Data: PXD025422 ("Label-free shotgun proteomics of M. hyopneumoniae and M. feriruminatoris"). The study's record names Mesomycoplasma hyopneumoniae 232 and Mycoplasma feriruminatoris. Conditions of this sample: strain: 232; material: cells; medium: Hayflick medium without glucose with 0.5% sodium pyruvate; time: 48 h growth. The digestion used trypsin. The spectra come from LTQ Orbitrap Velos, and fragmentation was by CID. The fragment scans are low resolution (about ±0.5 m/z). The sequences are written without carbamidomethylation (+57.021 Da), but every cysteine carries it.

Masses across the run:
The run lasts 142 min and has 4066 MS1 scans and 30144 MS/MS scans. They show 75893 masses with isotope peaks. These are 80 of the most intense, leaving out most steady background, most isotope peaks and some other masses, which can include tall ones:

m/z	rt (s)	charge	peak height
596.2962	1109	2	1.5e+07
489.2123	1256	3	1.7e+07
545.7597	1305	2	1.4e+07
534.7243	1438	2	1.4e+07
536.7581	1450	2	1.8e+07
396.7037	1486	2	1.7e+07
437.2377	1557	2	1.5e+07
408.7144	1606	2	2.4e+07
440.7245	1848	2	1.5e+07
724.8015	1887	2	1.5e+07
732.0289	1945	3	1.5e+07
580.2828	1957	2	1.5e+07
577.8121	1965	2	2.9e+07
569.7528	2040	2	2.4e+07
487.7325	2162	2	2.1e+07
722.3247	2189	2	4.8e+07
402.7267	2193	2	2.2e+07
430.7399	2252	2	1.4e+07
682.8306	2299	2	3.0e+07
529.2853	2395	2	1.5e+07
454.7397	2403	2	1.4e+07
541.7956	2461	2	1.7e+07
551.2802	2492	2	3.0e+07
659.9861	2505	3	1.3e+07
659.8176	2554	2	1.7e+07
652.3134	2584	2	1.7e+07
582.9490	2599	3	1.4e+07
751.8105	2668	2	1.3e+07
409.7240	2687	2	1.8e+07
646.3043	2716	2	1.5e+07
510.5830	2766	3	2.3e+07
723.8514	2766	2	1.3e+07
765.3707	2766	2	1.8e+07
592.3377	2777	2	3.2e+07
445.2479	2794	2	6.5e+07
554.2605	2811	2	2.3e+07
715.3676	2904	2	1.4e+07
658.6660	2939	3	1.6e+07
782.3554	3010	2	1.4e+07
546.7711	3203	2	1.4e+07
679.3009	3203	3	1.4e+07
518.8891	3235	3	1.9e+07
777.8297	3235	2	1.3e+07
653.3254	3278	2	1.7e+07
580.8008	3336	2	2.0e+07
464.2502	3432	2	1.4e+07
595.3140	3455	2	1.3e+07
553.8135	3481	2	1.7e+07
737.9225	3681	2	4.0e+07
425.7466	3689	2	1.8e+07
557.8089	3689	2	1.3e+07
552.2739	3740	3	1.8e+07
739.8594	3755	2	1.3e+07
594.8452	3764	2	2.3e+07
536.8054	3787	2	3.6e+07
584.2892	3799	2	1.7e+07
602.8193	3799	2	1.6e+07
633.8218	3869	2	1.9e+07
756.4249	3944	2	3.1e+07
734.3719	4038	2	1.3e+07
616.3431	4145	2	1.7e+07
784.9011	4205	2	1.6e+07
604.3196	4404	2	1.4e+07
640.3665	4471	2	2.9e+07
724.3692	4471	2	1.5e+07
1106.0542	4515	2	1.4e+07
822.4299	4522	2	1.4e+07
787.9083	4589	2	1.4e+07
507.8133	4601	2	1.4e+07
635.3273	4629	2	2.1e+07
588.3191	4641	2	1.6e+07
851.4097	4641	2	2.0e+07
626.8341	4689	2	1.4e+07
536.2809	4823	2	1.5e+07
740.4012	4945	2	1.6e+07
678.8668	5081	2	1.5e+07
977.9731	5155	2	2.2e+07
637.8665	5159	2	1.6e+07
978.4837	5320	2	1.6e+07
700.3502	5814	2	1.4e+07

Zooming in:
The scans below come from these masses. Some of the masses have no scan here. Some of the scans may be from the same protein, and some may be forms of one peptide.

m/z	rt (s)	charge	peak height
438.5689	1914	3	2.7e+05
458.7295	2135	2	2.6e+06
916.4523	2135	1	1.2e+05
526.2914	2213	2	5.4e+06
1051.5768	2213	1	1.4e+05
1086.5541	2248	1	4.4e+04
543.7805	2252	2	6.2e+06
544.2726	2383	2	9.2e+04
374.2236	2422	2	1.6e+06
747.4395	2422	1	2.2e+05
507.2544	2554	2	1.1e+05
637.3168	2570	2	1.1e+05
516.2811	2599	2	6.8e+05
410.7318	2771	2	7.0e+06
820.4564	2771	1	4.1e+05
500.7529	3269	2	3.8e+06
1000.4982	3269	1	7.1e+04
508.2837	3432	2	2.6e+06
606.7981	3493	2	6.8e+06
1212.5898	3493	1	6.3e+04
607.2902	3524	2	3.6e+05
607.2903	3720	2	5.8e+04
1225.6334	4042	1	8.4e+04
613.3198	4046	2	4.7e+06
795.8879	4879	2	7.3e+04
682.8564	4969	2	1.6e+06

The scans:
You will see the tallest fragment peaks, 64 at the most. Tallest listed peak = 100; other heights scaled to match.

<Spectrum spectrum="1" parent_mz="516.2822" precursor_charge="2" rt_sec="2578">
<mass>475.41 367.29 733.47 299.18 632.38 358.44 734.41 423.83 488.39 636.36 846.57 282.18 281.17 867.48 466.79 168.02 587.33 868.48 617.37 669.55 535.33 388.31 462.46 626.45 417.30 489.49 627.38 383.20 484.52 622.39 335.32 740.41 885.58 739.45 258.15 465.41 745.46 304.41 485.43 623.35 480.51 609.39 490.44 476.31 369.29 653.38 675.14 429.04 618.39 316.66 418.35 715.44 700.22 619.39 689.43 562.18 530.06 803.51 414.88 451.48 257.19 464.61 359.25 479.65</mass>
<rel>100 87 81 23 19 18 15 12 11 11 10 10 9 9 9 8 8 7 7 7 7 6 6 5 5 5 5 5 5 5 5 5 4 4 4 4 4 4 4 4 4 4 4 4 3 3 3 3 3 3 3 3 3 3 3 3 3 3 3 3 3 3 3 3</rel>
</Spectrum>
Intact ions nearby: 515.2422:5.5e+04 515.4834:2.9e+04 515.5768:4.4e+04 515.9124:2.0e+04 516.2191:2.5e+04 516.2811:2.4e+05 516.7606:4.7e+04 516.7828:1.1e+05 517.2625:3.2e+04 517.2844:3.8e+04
Fragment ions: y3+ +LQK (388.31), y4+ +M(+15.99) (535.33), y5+ +T (636.36), y6+ +P (733.47), y6++ (367.29), y7+ +L (846.57), y7++ (423.83), b3+ +QGL (299.18), y2-H2O+ (257.19), y2-NH3+ (258.15), y6-H2O+ (715.44), y6-H2O++ (358.44), b2-H2O+ (168.02), b3-H2O+ (281.17), b3-NH3+ (282.18), b7-H2O+ (739.45), b7-NH3+ (740.41), b8-H2O+ (867.48), y6+ M+1 (734.41)
Peptide candidates:
  QGLPTM(+15.99)LQK (prob. 0.99)

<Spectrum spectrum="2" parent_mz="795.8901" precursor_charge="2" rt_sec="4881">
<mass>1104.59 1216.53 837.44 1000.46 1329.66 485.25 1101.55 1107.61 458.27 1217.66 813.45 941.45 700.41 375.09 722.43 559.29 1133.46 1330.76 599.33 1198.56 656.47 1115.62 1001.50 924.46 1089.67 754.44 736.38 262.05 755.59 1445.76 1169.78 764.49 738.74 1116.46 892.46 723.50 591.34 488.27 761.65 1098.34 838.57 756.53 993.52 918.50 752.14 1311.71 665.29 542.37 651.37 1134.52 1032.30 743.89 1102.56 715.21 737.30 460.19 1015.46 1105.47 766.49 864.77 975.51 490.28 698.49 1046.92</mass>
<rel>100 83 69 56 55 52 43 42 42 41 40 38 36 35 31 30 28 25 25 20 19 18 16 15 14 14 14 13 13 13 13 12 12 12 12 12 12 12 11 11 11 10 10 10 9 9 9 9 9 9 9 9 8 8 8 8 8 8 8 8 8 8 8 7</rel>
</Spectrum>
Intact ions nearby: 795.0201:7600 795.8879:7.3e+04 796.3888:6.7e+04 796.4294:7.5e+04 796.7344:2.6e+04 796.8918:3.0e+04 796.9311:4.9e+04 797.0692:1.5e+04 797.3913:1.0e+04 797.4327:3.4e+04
Fragment ions: y4+ (458.27), y5+ +T (559.29), y6+ +Y (722.43), y7+ +D (837.44), y8+ +Y (1000.46), y9+ +T (1101.55), y10+ +D (1216.53), y11+ +L (1329.66), y11++ (665.29), b2+ +NF (262.05), b3+ +L (375.09), b4+ +D (490.28), b5+ +T (591.34), b6+ +Y (754.44), b8+ +DY (1032.30), b9+ +T (1133.46), y10-H2O+ (1198.56), y11-H2O++ (656.47), b6-H2O+ (736.38), b8-NH3+ (1015.46), y5-NH3+ or y9-H2O++ (542.37), y6+ M+1 (723.50), y7+ M+1 (838.57), y8+ M+1 (1001.50), y9+ M+1 (1102.56), b9+ M+1 (1134.52), y10+ M+1 (1217.66), y11+ M+1 (1330.76)
Peptide candidates:
  NFLDTYDYTPITK (prob. 0.99)

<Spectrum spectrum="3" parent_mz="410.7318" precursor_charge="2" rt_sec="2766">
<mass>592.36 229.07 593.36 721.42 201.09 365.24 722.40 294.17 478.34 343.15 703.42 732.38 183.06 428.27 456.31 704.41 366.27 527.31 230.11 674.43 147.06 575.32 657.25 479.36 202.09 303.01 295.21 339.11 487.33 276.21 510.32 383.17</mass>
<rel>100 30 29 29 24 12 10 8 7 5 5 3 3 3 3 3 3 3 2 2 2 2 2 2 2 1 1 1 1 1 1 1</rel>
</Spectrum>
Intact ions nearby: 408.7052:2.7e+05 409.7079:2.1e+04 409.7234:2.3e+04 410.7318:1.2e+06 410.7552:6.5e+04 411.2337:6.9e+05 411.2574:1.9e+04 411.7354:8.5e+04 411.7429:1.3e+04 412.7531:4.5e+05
Fragment ions: y1+ +K (147.06), y2+ +F (294.17), y3+ +A (365.24), y4+ +L (478.34), y5+ +N (592.36), y6+ +E (721.42), b2+ +VE (229.07), b3+ +N (343.15), b4+ +L (456.31), b5+ +A (527.31), b6+ +F (674.43), y2-H2O+ (276.21), y5-NH3+ (575.32), y6-H2O+ (703.42), b5-NH3+ (510.32), a2+ (201.09), a4+ (428.27), y3+ M+1 (366.27), y4+ M+1 (479.36), y5+ M+1 (593.36), y6+ M+1 (722.40)
Peptide candidates:
  VENLAFK (prob. 0.99)

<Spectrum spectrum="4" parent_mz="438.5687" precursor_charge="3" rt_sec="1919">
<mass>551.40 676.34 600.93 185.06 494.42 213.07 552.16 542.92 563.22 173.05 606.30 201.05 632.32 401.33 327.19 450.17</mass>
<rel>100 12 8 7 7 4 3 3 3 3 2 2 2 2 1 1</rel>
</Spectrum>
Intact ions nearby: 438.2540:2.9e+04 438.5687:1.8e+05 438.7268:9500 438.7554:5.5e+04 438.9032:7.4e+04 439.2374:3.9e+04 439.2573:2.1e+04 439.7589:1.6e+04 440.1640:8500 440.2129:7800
Fragment ions: y8++ (494.42), y9++ +N (551.40), y10++ +V (600.93), b2+ +LV (213.07), b3+ +N (327.19), a2+ (185.06)
Peptide candidates:
  LVNINENDRAR (prob. 0.90)

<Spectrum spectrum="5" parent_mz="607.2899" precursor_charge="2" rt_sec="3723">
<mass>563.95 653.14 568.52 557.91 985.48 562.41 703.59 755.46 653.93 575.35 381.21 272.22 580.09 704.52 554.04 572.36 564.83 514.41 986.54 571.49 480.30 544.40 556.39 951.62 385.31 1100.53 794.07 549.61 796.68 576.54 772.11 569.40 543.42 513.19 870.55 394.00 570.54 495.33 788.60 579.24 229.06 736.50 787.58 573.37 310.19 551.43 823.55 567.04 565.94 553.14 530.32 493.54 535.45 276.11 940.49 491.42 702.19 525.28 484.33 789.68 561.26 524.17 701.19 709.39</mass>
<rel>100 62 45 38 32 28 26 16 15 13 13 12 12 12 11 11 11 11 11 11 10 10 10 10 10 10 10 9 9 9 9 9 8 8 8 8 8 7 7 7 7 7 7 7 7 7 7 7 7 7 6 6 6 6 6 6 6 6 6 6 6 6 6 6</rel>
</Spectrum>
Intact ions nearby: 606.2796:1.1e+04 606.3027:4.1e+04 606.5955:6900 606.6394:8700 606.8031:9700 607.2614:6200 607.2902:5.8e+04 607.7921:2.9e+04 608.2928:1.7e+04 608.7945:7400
Fragment ions: y2+ +YK (310.19), y3+ +A (381.21), y4+ +V (480.30), y6+ +FQ (755.46), y7+ +D (870.55), y8+ +N(+0.98) (985.48), y9+ +D (1100.53), b2+ +LD (229.06), y8+ M+1 (986.54)
Peptide candidates:
  LDN(+0.98)DFQVAYK (prob. 0.90)

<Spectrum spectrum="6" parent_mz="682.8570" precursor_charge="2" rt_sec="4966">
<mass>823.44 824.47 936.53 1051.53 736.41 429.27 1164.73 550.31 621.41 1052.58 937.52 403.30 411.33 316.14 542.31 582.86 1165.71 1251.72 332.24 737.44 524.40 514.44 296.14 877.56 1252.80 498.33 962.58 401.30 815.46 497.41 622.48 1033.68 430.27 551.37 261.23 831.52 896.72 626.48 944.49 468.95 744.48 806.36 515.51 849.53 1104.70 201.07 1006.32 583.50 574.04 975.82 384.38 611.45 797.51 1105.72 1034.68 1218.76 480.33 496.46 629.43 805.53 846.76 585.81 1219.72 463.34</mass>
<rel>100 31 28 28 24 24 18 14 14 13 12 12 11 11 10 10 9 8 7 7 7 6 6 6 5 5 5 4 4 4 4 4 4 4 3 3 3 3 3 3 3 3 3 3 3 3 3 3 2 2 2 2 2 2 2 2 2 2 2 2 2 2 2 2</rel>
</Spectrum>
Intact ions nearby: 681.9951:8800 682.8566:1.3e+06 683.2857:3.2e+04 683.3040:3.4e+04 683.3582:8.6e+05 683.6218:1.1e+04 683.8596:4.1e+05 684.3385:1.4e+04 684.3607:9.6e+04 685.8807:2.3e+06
Fragment ions: y2+ +NK (261.23), y3+ +A (332.24), y4+ +A (403.30), y5+ +F (550.31), y6+ +A (621.41), y7+ +D (736.41), y8+ +S (823.44), y9+ +I (936.53), y9++ (468.95), y10+ +D (1051.53), y11+ +L (1164.73), y11++ (582.86), y12+ +S (1251.72), y12++ (626.48), b2+ +IS (201.07), b4+ +LD (429.27), b5+ +I (542.31), b6+ +S (629.43), b7+ +D (744.48), b8+ +A (815.46), b9+ +F (962.58), b11+ +AA (1104.70), b12+ +N (1218.76), y8-H2O+ (805.53), y8-NH3+ (806.36), b4-H2O+ (411.33), b5-H2O+ (524.40), b6-H2O+ (611.45), b8-H2O+ (797.51), b9-H2O+ (944.49), a4+ (401.30), a5+ (514.44), b4+ M+1 (430.27), y5+ M+1 (551.37), y6+ M+1 (622.48), y7+ M+1 (737.44), y8+ M+1 (824.47), y9+ M+1 (937.52), y10+ M+1 (1052.58), b11+ M+1 (1105.72), y11+ M+1 (1165.71), b12+ M+1 (1219.72), y12+ M+1 (1252.80)
Peptide candidates:
  ISLDISDAFAANK (prob. 0.99)

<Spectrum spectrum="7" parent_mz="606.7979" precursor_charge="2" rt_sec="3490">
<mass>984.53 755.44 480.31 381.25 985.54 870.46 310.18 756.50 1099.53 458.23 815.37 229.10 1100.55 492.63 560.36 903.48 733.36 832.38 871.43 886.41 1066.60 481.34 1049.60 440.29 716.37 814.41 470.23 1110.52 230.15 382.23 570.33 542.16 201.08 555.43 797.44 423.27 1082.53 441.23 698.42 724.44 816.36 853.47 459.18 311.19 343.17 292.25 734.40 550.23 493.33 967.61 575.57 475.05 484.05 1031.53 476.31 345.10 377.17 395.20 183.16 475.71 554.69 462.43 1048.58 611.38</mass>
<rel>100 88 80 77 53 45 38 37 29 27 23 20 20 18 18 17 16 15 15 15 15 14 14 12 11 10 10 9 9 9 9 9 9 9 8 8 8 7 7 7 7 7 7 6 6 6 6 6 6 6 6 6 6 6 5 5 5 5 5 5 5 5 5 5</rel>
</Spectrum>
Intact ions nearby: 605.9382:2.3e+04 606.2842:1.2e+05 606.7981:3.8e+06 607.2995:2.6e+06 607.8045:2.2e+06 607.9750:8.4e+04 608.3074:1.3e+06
Against scan 5, the neutral mass is about 0.98 Da lighter. The peaks in common include that scan's b2+, y2+, y3+, y4+, y6+ and y7+.
Fragment ions: y2+ +YK (310.18), y3+ +A (381.25), y4+ +V (480.31), y6+ +FQ (755.44), y7+ +D (870.46), y8+ +N (984.53), y9+ +D (1099.53), y9++ (550.23), b2+ +LD (229.10), b3+ +N (343.17), b4+ +D (458.23), b6+ +FQ (733.36), b7+ +V (832.38), b8+ +A (903.48), b9+ +Y (1066.60), y2-H2O+ (292.25), y7-NH3+ (853.47), y9-NH3+ (1082.53), b4-H2O+ (440.29), b6-NH3+ (716.37), b7-H2O+ (814.41), b7-NH3+ (815.37), b8-NH3+ (886.41), b9-H2O+ (1048.58), a2+ (201.08), y3+ M+1 (382.23), b4+ M+1 (459.18), y4+ M+1 (481.34), b6+ M+1 (734.40), y6+ M+1 (756.50), b7-NH3+ M+1 (816.36), y7+ M+1 (871.43), y8+ M+1 (985.54), y9+ M+1 (1100.55)
Peptide candidates:
  LDNDFQVAYK (prob. 0.99)

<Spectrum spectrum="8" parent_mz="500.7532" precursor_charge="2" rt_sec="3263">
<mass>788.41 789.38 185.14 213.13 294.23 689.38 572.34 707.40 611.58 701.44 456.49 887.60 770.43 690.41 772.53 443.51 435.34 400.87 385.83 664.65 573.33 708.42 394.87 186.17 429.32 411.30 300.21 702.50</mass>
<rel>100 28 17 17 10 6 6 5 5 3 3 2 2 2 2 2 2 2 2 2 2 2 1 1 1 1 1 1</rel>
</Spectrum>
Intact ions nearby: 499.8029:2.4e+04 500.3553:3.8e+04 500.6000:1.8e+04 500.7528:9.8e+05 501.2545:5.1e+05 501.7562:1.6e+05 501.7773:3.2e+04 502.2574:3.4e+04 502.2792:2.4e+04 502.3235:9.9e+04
Fragment ions: y2+ +FK (294.23), y4+ +YD (572.34), y5+ +E (701.44), y6+ +S (788.41), y7+ +V (887.60), b2+ +LV (213.13), b3+ +S (300.21), b4+ +E (429.32), b6+ +YD (707.40), y6-H2O+ (770.43), b4-H2O+ (411.30), b6-H2O+ (689.38), a2+ (185.14), y4+ M+1 (573.33), y5+ M+1 (702.50), b6+ M+1 (708.42), y6+ M+1 (789.38)
Peptide candidates:
  LVSEYDFK (prob. 0.99)

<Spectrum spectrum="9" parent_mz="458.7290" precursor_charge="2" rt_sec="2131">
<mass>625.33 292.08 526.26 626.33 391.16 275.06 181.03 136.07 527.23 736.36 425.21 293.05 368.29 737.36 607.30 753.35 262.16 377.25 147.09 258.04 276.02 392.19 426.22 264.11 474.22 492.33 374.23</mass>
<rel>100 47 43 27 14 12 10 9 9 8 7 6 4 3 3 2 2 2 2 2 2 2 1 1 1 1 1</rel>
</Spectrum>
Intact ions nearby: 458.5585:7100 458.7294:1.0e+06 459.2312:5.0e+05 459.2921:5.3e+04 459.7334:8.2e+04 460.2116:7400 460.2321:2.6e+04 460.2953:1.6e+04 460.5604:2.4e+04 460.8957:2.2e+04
Fragment ions: y2+ +SR (262.16), y3+ +Y (425.21), y4+ +T (526.26), y5+ +V (625.33), y6+ +Q (753.35), y6++ (377.25), b2+ +YQ (292.08), b3+ +V (391.16), b4+ +T (492.33), y5-H2O+ (607.30), y6-NH3+ (736.36), y6-H2O++ (368.29), b2-NH3+ (275.06), b4-H2O+ (474.22), a2+ (264.11), b3+ M+1 (392.19), y3+ M+1 (426.22), y4+ M+1 (527.23), y5+ M+1 (626.33), y6-NH3+ M+1 (737.36)
Peptide candidates:
  YQVTYSR (prob. 0.99)

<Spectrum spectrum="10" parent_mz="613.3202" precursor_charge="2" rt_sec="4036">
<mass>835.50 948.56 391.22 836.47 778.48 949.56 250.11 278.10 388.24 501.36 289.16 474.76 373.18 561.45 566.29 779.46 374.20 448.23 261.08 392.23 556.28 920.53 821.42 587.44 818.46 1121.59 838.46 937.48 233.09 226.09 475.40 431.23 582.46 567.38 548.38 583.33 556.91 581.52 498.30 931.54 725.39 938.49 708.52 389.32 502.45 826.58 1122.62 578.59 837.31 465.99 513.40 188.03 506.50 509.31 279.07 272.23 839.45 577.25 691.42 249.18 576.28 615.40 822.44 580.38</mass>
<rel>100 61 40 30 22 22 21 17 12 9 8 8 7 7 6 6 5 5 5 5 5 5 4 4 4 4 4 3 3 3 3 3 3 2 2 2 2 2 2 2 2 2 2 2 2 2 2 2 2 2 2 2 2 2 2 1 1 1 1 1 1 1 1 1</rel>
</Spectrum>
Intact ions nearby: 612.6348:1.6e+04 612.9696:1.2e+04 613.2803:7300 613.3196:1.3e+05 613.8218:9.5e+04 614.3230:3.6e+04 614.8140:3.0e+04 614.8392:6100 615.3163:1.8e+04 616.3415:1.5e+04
Fragment ions: y2+ +NR (289.16), y3+ +V (388.24), y4+ +L (501.36), y6+ +YN (778.48), y7+ +G (835.50), y8+ +L (948.56), y8++ (474.76), y9++ +Y (556.28), b2+ +NY (278.10), b3+ +L (391.22), b4+ +G (448.23), b6+ +YN (725.39), b7+ +L (838.46), b8+ +V (937.48), y7-NH3+ (818.46), b2-NH3+ (261.08), b3-H2O+ (373.18), b4-NH3+ (431.23), b7-NH3+ (821.42), b8-NH3+ (920.53), a2+ (250.11), y3+ M+1 (389.32), b3+ M+1 (392.23), y4+ M+1 (502.45), y6+ M+1 (779.46), b7-NH3+ M+1 (822.44), y7+ M+1 (836.47), b7+ M+1 (839.45), b8+ M+1 (938.49), y8+ M+1 (949.56)
Peptide candidates:
  NYLGYNLVNR (prob. 0.99)

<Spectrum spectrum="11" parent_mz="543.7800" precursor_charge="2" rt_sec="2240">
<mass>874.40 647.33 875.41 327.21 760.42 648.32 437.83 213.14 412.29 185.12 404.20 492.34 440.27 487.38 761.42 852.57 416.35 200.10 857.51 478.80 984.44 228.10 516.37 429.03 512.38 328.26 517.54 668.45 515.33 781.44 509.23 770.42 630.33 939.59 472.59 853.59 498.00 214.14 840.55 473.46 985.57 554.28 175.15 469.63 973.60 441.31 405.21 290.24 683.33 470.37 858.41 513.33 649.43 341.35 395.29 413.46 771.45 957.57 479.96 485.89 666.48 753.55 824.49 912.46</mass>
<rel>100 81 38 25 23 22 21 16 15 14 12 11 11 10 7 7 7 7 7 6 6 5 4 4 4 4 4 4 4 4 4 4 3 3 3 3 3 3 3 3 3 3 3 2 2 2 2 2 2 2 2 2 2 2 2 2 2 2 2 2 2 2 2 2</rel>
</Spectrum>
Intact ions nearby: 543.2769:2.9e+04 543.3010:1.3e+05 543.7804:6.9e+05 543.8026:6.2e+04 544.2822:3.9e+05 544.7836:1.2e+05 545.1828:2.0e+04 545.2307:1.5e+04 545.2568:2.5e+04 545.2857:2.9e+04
Relative to scan 4, the neutral mass is about 227.14 Da lighter. The peaks in common include that scan's b2+ and b3+. Shifted by that mass, divided by the ion's charge: scan 4's y9++ to 437.83 (y7++ here), y10++ to 487.38 (y8++ here).
Fragment ions: y1+ +R (175.15), y2+ +D (290.24), y3+ +N (404.20), y5+ +NE (647.33), y6+ +I (760.42), y7+ +N (874.40), y7++ (437.83), y8+ +V (973.60), y8++ (487.38), b2+ +LV (213.14), b3+ +N (327.21), b4+ +I (440.27), b5+ +N (554.28), b6+ +E (683.33), b8+ +ND (912.46), y5-NH3+ (630.33), a2+ (185.12), a4+ (412.29), y3+ M+1 (405.21), b4+ M+1 (441.31), y5+ M+1 (648.32), y6+ M+1 (761.42), y7+ M+1 (875.41)
Peptide candidates:
  LVNINENDR (prob. 0.99)

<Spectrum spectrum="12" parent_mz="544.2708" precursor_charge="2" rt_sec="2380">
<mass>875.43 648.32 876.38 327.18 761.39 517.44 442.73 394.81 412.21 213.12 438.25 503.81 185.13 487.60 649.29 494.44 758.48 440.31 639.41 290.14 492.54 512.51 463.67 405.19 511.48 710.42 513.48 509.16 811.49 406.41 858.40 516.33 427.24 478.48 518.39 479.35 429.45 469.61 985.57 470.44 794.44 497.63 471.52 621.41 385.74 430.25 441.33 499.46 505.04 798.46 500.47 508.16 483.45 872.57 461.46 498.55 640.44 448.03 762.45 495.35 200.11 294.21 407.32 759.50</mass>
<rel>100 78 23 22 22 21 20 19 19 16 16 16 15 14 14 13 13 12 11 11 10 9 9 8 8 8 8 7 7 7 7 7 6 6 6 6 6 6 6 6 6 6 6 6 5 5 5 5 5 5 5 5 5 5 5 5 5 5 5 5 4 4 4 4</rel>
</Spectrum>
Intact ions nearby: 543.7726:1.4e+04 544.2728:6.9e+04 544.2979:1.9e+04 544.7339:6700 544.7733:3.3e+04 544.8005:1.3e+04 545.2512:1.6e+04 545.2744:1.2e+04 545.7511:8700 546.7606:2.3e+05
Compared with scan 11, this peptide measures about 0.98 Da heavier. The peaks in common include that scan's b2+, b3+, b4+, y2+ and y7++.
Fragment ions: y2+ +DR (290.14), y3+ +N(+0.98) (405.19), y5+ +NE (648.32), y6+ +I (761.39), y7+ +N (875.43), y7++ (438.25), b2+ +LV (213.12), b3+ +N (327.18), b4+ +I (440.31), b7+ +NEN(+0.98) (798.46), y7-NH3+ (858.40), a2+ (185.13), y5+ M+1 (649.29), y6+ M+1 (762.45), y7+ M+1 (876.38)
Peptide candidates:
  LVNINEN(+0.98)DR (prob. 0.95)
  LVNIN(+0.98)ENDR (prob. 0.05)
The doubt is over which residue is modified.

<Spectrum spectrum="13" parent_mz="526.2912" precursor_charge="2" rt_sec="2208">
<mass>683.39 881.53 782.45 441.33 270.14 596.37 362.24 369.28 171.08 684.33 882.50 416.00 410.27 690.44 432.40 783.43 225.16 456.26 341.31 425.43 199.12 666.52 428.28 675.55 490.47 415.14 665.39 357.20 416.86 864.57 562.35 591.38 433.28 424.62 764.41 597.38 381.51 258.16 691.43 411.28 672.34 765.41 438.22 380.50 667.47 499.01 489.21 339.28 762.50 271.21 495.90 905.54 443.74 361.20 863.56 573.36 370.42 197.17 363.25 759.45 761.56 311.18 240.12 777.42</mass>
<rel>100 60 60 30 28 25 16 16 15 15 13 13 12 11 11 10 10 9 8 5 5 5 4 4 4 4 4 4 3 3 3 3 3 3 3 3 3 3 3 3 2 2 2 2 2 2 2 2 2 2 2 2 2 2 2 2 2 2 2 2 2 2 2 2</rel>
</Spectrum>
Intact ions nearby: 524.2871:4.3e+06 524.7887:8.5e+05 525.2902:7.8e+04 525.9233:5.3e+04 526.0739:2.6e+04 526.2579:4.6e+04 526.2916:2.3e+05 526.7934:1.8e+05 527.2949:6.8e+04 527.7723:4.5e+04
Fragment ions: y3+ +SQK (362.24), y5+ +AY (596.37), y6+ +S (683.39), y7+ +V (782.45), y8+ +V (881.53), y8++ (441.33), b2+ +AV (171.08), b3+ +V (270.14), b4+ +V (369.28), b5+ +S (456.26), b7+ +AY (690.44), b8+ +S (777.42), b9+ +Q (905.54), y2-NH3+ (258.16), y6-H2O+ (665.39), y7-H2O+ (764.41), y8-NH3+ (864.57), y8-H2O++ (432.40), b5-H2O+ (438.22), b7-H2O+ (672.34), b8-H2O+ (759.45), a4+ (341.31), a5+ (428.28), y3+ M+1 (363.25), b4+ M+1 (370.42), y5+ M+1 (597.38), y6+ M+1 (684.33), b7+ M+1 (691.43), y7+ M+1 (783.43), y8+ M+1 (882.50)
Peptide candidates:
  AVVVSAYSQK (prob. 0.98)

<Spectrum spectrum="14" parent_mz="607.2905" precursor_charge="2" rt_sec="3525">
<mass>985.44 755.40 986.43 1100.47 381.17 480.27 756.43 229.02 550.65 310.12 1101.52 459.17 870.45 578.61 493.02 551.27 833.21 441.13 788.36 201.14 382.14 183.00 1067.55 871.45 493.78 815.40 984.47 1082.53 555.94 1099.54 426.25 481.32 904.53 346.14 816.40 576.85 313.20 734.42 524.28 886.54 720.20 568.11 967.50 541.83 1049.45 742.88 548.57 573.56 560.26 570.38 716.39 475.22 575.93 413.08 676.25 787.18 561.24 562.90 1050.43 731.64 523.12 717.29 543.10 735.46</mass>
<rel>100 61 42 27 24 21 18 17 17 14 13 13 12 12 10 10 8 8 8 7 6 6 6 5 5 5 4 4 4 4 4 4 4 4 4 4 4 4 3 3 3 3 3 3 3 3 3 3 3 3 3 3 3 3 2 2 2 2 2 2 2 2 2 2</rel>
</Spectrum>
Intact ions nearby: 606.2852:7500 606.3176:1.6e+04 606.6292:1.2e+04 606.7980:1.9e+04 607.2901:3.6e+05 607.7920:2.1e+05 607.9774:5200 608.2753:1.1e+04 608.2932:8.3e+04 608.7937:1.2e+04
The same precursor as scan 5, but 3 min earlier. Shared peaks include that scan's b2+, y2+, y3+, y4+, y6+, y7+, y8+ and y9+.
Fragment ions: y2+ +YK (310.12), y3+ +A (381.17), y4+ +V (480.27), y6+ +FQ (755.40), y7+ +D (870.45), y8+ +N(+0.98) (985.44), y8++ (493.02), y9+ +D (1100.47), y9++ (550.65), b2+ +LD (229.02), b4+ +N(+0.98)D (459.17), b6+ +FQ (734.42), b7+ +V (833.21), b8+ +A (904.53), b9+ +Y (1067.55), y8-H2O+ (967.50), y9-H2O+ (1082.53), b4-H2O+ (441.13), b7-H2O+ (815.40), b9-H2O+ (1049.45), a2+ (201.14), y3+ M+1 (382.14), y4+ M+1 (481.32), y6+ M+1 (756.43), y7+ M+1 (871.45), y8+ M+1 (986.43), y9+ M+1 (1101.52)
Peptide candidates:
  LDN(+0.98)DFQVAYK (prob. 0.95)

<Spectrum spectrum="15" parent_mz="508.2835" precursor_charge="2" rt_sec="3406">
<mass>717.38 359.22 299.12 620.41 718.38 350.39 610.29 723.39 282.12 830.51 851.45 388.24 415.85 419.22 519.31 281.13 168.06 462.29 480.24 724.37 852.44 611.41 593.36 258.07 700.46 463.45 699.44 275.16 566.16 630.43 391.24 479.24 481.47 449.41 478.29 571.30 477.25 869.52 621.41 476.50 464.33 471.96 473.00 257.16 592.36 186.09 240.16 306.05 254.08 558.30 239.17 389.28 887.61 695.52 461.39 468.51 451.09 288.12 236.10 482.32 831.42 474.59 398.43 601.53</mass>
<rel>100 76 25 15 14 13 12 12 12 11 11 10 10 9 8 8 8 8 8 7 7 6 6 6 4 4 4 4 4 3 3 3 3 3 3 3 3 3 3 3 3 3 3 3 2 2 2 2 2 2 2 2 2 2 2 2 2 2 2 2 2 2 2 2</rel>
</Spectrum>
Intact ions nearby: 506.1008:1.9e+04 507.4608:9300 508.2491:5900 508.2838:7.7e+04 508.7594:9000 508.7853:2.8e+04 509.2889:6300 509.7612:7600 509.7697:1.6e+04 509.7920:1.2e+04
Compared with scan 1, this peptide measures about 16.00 Da lighter. The peaks in common include scan 1's b3+ and y3+. Moved by the same mass, divided by the ion's charge: scan 1's y4+ to 519.31, y5+ to 620.41, y6+ to 717.38, y6++ to 359.22, y7+ to 830.51.
Fragment ions: y2+ +QK (275.16), y3+ +L (388.24), y4+ +M (519.31), y5+ +T (620.41), y6+ +P (717.38), y6++ (359.22), y7+ +L (830.51), y7++ (415.85), b2+ +QG (186.09), b3+ +L (299.12), y2-H2O+ (257.16), y6-H2O+ (699.44), y6-NH3+ (700.46), y6-H2O++ (350.39), b2-H2O+ (168.06), b3-H2O+ (281.13), b3-NH3+ (282.12), b5-H2O+ (479.24), b5-NH3+ (480.24), b6-H2O+ (610.29), b7-H2O+ (723.39), b8-H2O+ (851.45), y3+ M+1 (389.28), y5+ M+1 (621.41), y6+ M+1 (718.38), y7+ M+1 (831.42)
Peptide candidates:
  QGLPTMLQK (prob. 0.99)

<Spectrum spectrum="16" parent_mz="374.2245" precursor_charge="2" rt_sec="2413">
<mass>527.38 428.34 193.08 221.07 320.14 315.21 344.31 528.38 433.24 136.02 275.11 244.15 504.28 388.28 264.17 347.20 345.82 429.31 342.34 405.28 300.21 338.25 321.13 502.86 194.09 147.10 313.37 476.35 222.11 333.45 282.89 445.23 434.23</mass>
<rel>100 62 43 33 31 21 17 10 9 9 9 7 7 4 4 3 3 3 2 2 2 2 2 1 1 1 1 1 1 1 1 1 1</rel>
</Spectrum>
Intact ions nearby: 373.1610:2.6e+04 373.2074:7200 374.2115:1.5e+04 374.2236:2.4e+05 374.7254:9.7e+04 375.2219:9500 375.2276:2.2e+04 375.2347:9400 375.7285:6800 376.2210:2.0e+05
Fragment ions: y1+ +K (147.10), y2+ +P (244.15), y3+ +A (315.21), y4+ +L (428.34), y5+ +V (527.38), y5++ (264.17), y6++ +Y (345.82), b2+ +GY (221.07), b3+ +V (320.14), b4+ +L (433.24), b5+ +A (504.28), a2+ (193.08), a4+ (405.28), imm Y (136.02), y4+ M+1 (429.31), b4+ M+1 (434.23), y5+ M+1 (528.38)
Peptide candidates:
  GYVLAPK (prob. 0.99)

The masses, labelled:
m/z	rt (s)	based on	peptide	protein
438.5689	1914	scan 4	LVNINENDRAR	mhp683
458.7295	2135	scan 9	YQVTYSR	mhp683
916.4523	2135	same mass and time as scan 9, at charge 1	YQVTYSR	mhp683
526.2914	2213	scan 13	AVVVSAYSQK	mhp683
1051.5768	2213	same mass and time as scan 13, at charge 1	AVVVSAYSQK	mhp683
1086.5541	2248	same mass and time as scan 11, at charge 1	LVNINENDR	mhp683
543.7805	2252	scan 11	LVNINENDR	mhp683
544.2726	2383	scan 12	LVNINEN(+0.98)DR (site uncertain)	mhp683
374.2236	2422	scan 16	GYVLAPK	mhp683
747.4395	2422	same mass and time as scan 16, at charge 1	GYVLAPK	mhp683
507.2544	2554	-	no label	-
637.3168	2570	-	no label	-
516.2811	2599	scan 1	QGLPTM(+15.99)LQK	mhp683
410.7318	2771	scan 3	VENLAFK	mhp683
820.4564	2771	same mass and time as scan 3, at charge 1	VENLAFK	mhp683
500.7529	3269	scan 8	LVSEYDFK	mhp683
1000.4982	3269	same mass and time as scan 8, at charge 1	LVSEYDFK	mhp683
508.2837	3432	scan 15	QGLPTMLQK	mhp683
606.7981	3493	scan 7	LDNDFQVAYK	mhp683
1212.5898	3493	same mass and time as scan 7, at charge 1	LDNDFQVAYK	mhp683
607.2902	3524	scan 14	LDN(+0.98)DFQVAYK	mhp683
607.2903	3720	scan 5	LDN(+0.98)DFQVAYK	mhp683
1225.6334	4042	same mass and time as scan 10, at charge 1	NYLGYNLVNR	mhp683
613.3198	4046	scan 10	NYLGYNLVNR	mhp683
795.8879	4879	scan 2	NFLDTYDYTPITK	mhp683
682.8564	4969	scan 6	ISLDISDAFAANK	mhp683

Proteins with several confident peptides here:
- Scans 1, 2, 3, 4, 5, 6, 7, 8, 9, 10, 11, 12, 13, 14, 15 and 16: 12 peptides of PB1 domain-containing protein (mhp683, Q5ZZM4, Mesomycoplasma hyopneumoniae). These scans cover residues 107-119, 124-136, 140-156, 206-215, 231-256, 268-278, 285-291 and 313-320 of its 1194 residues.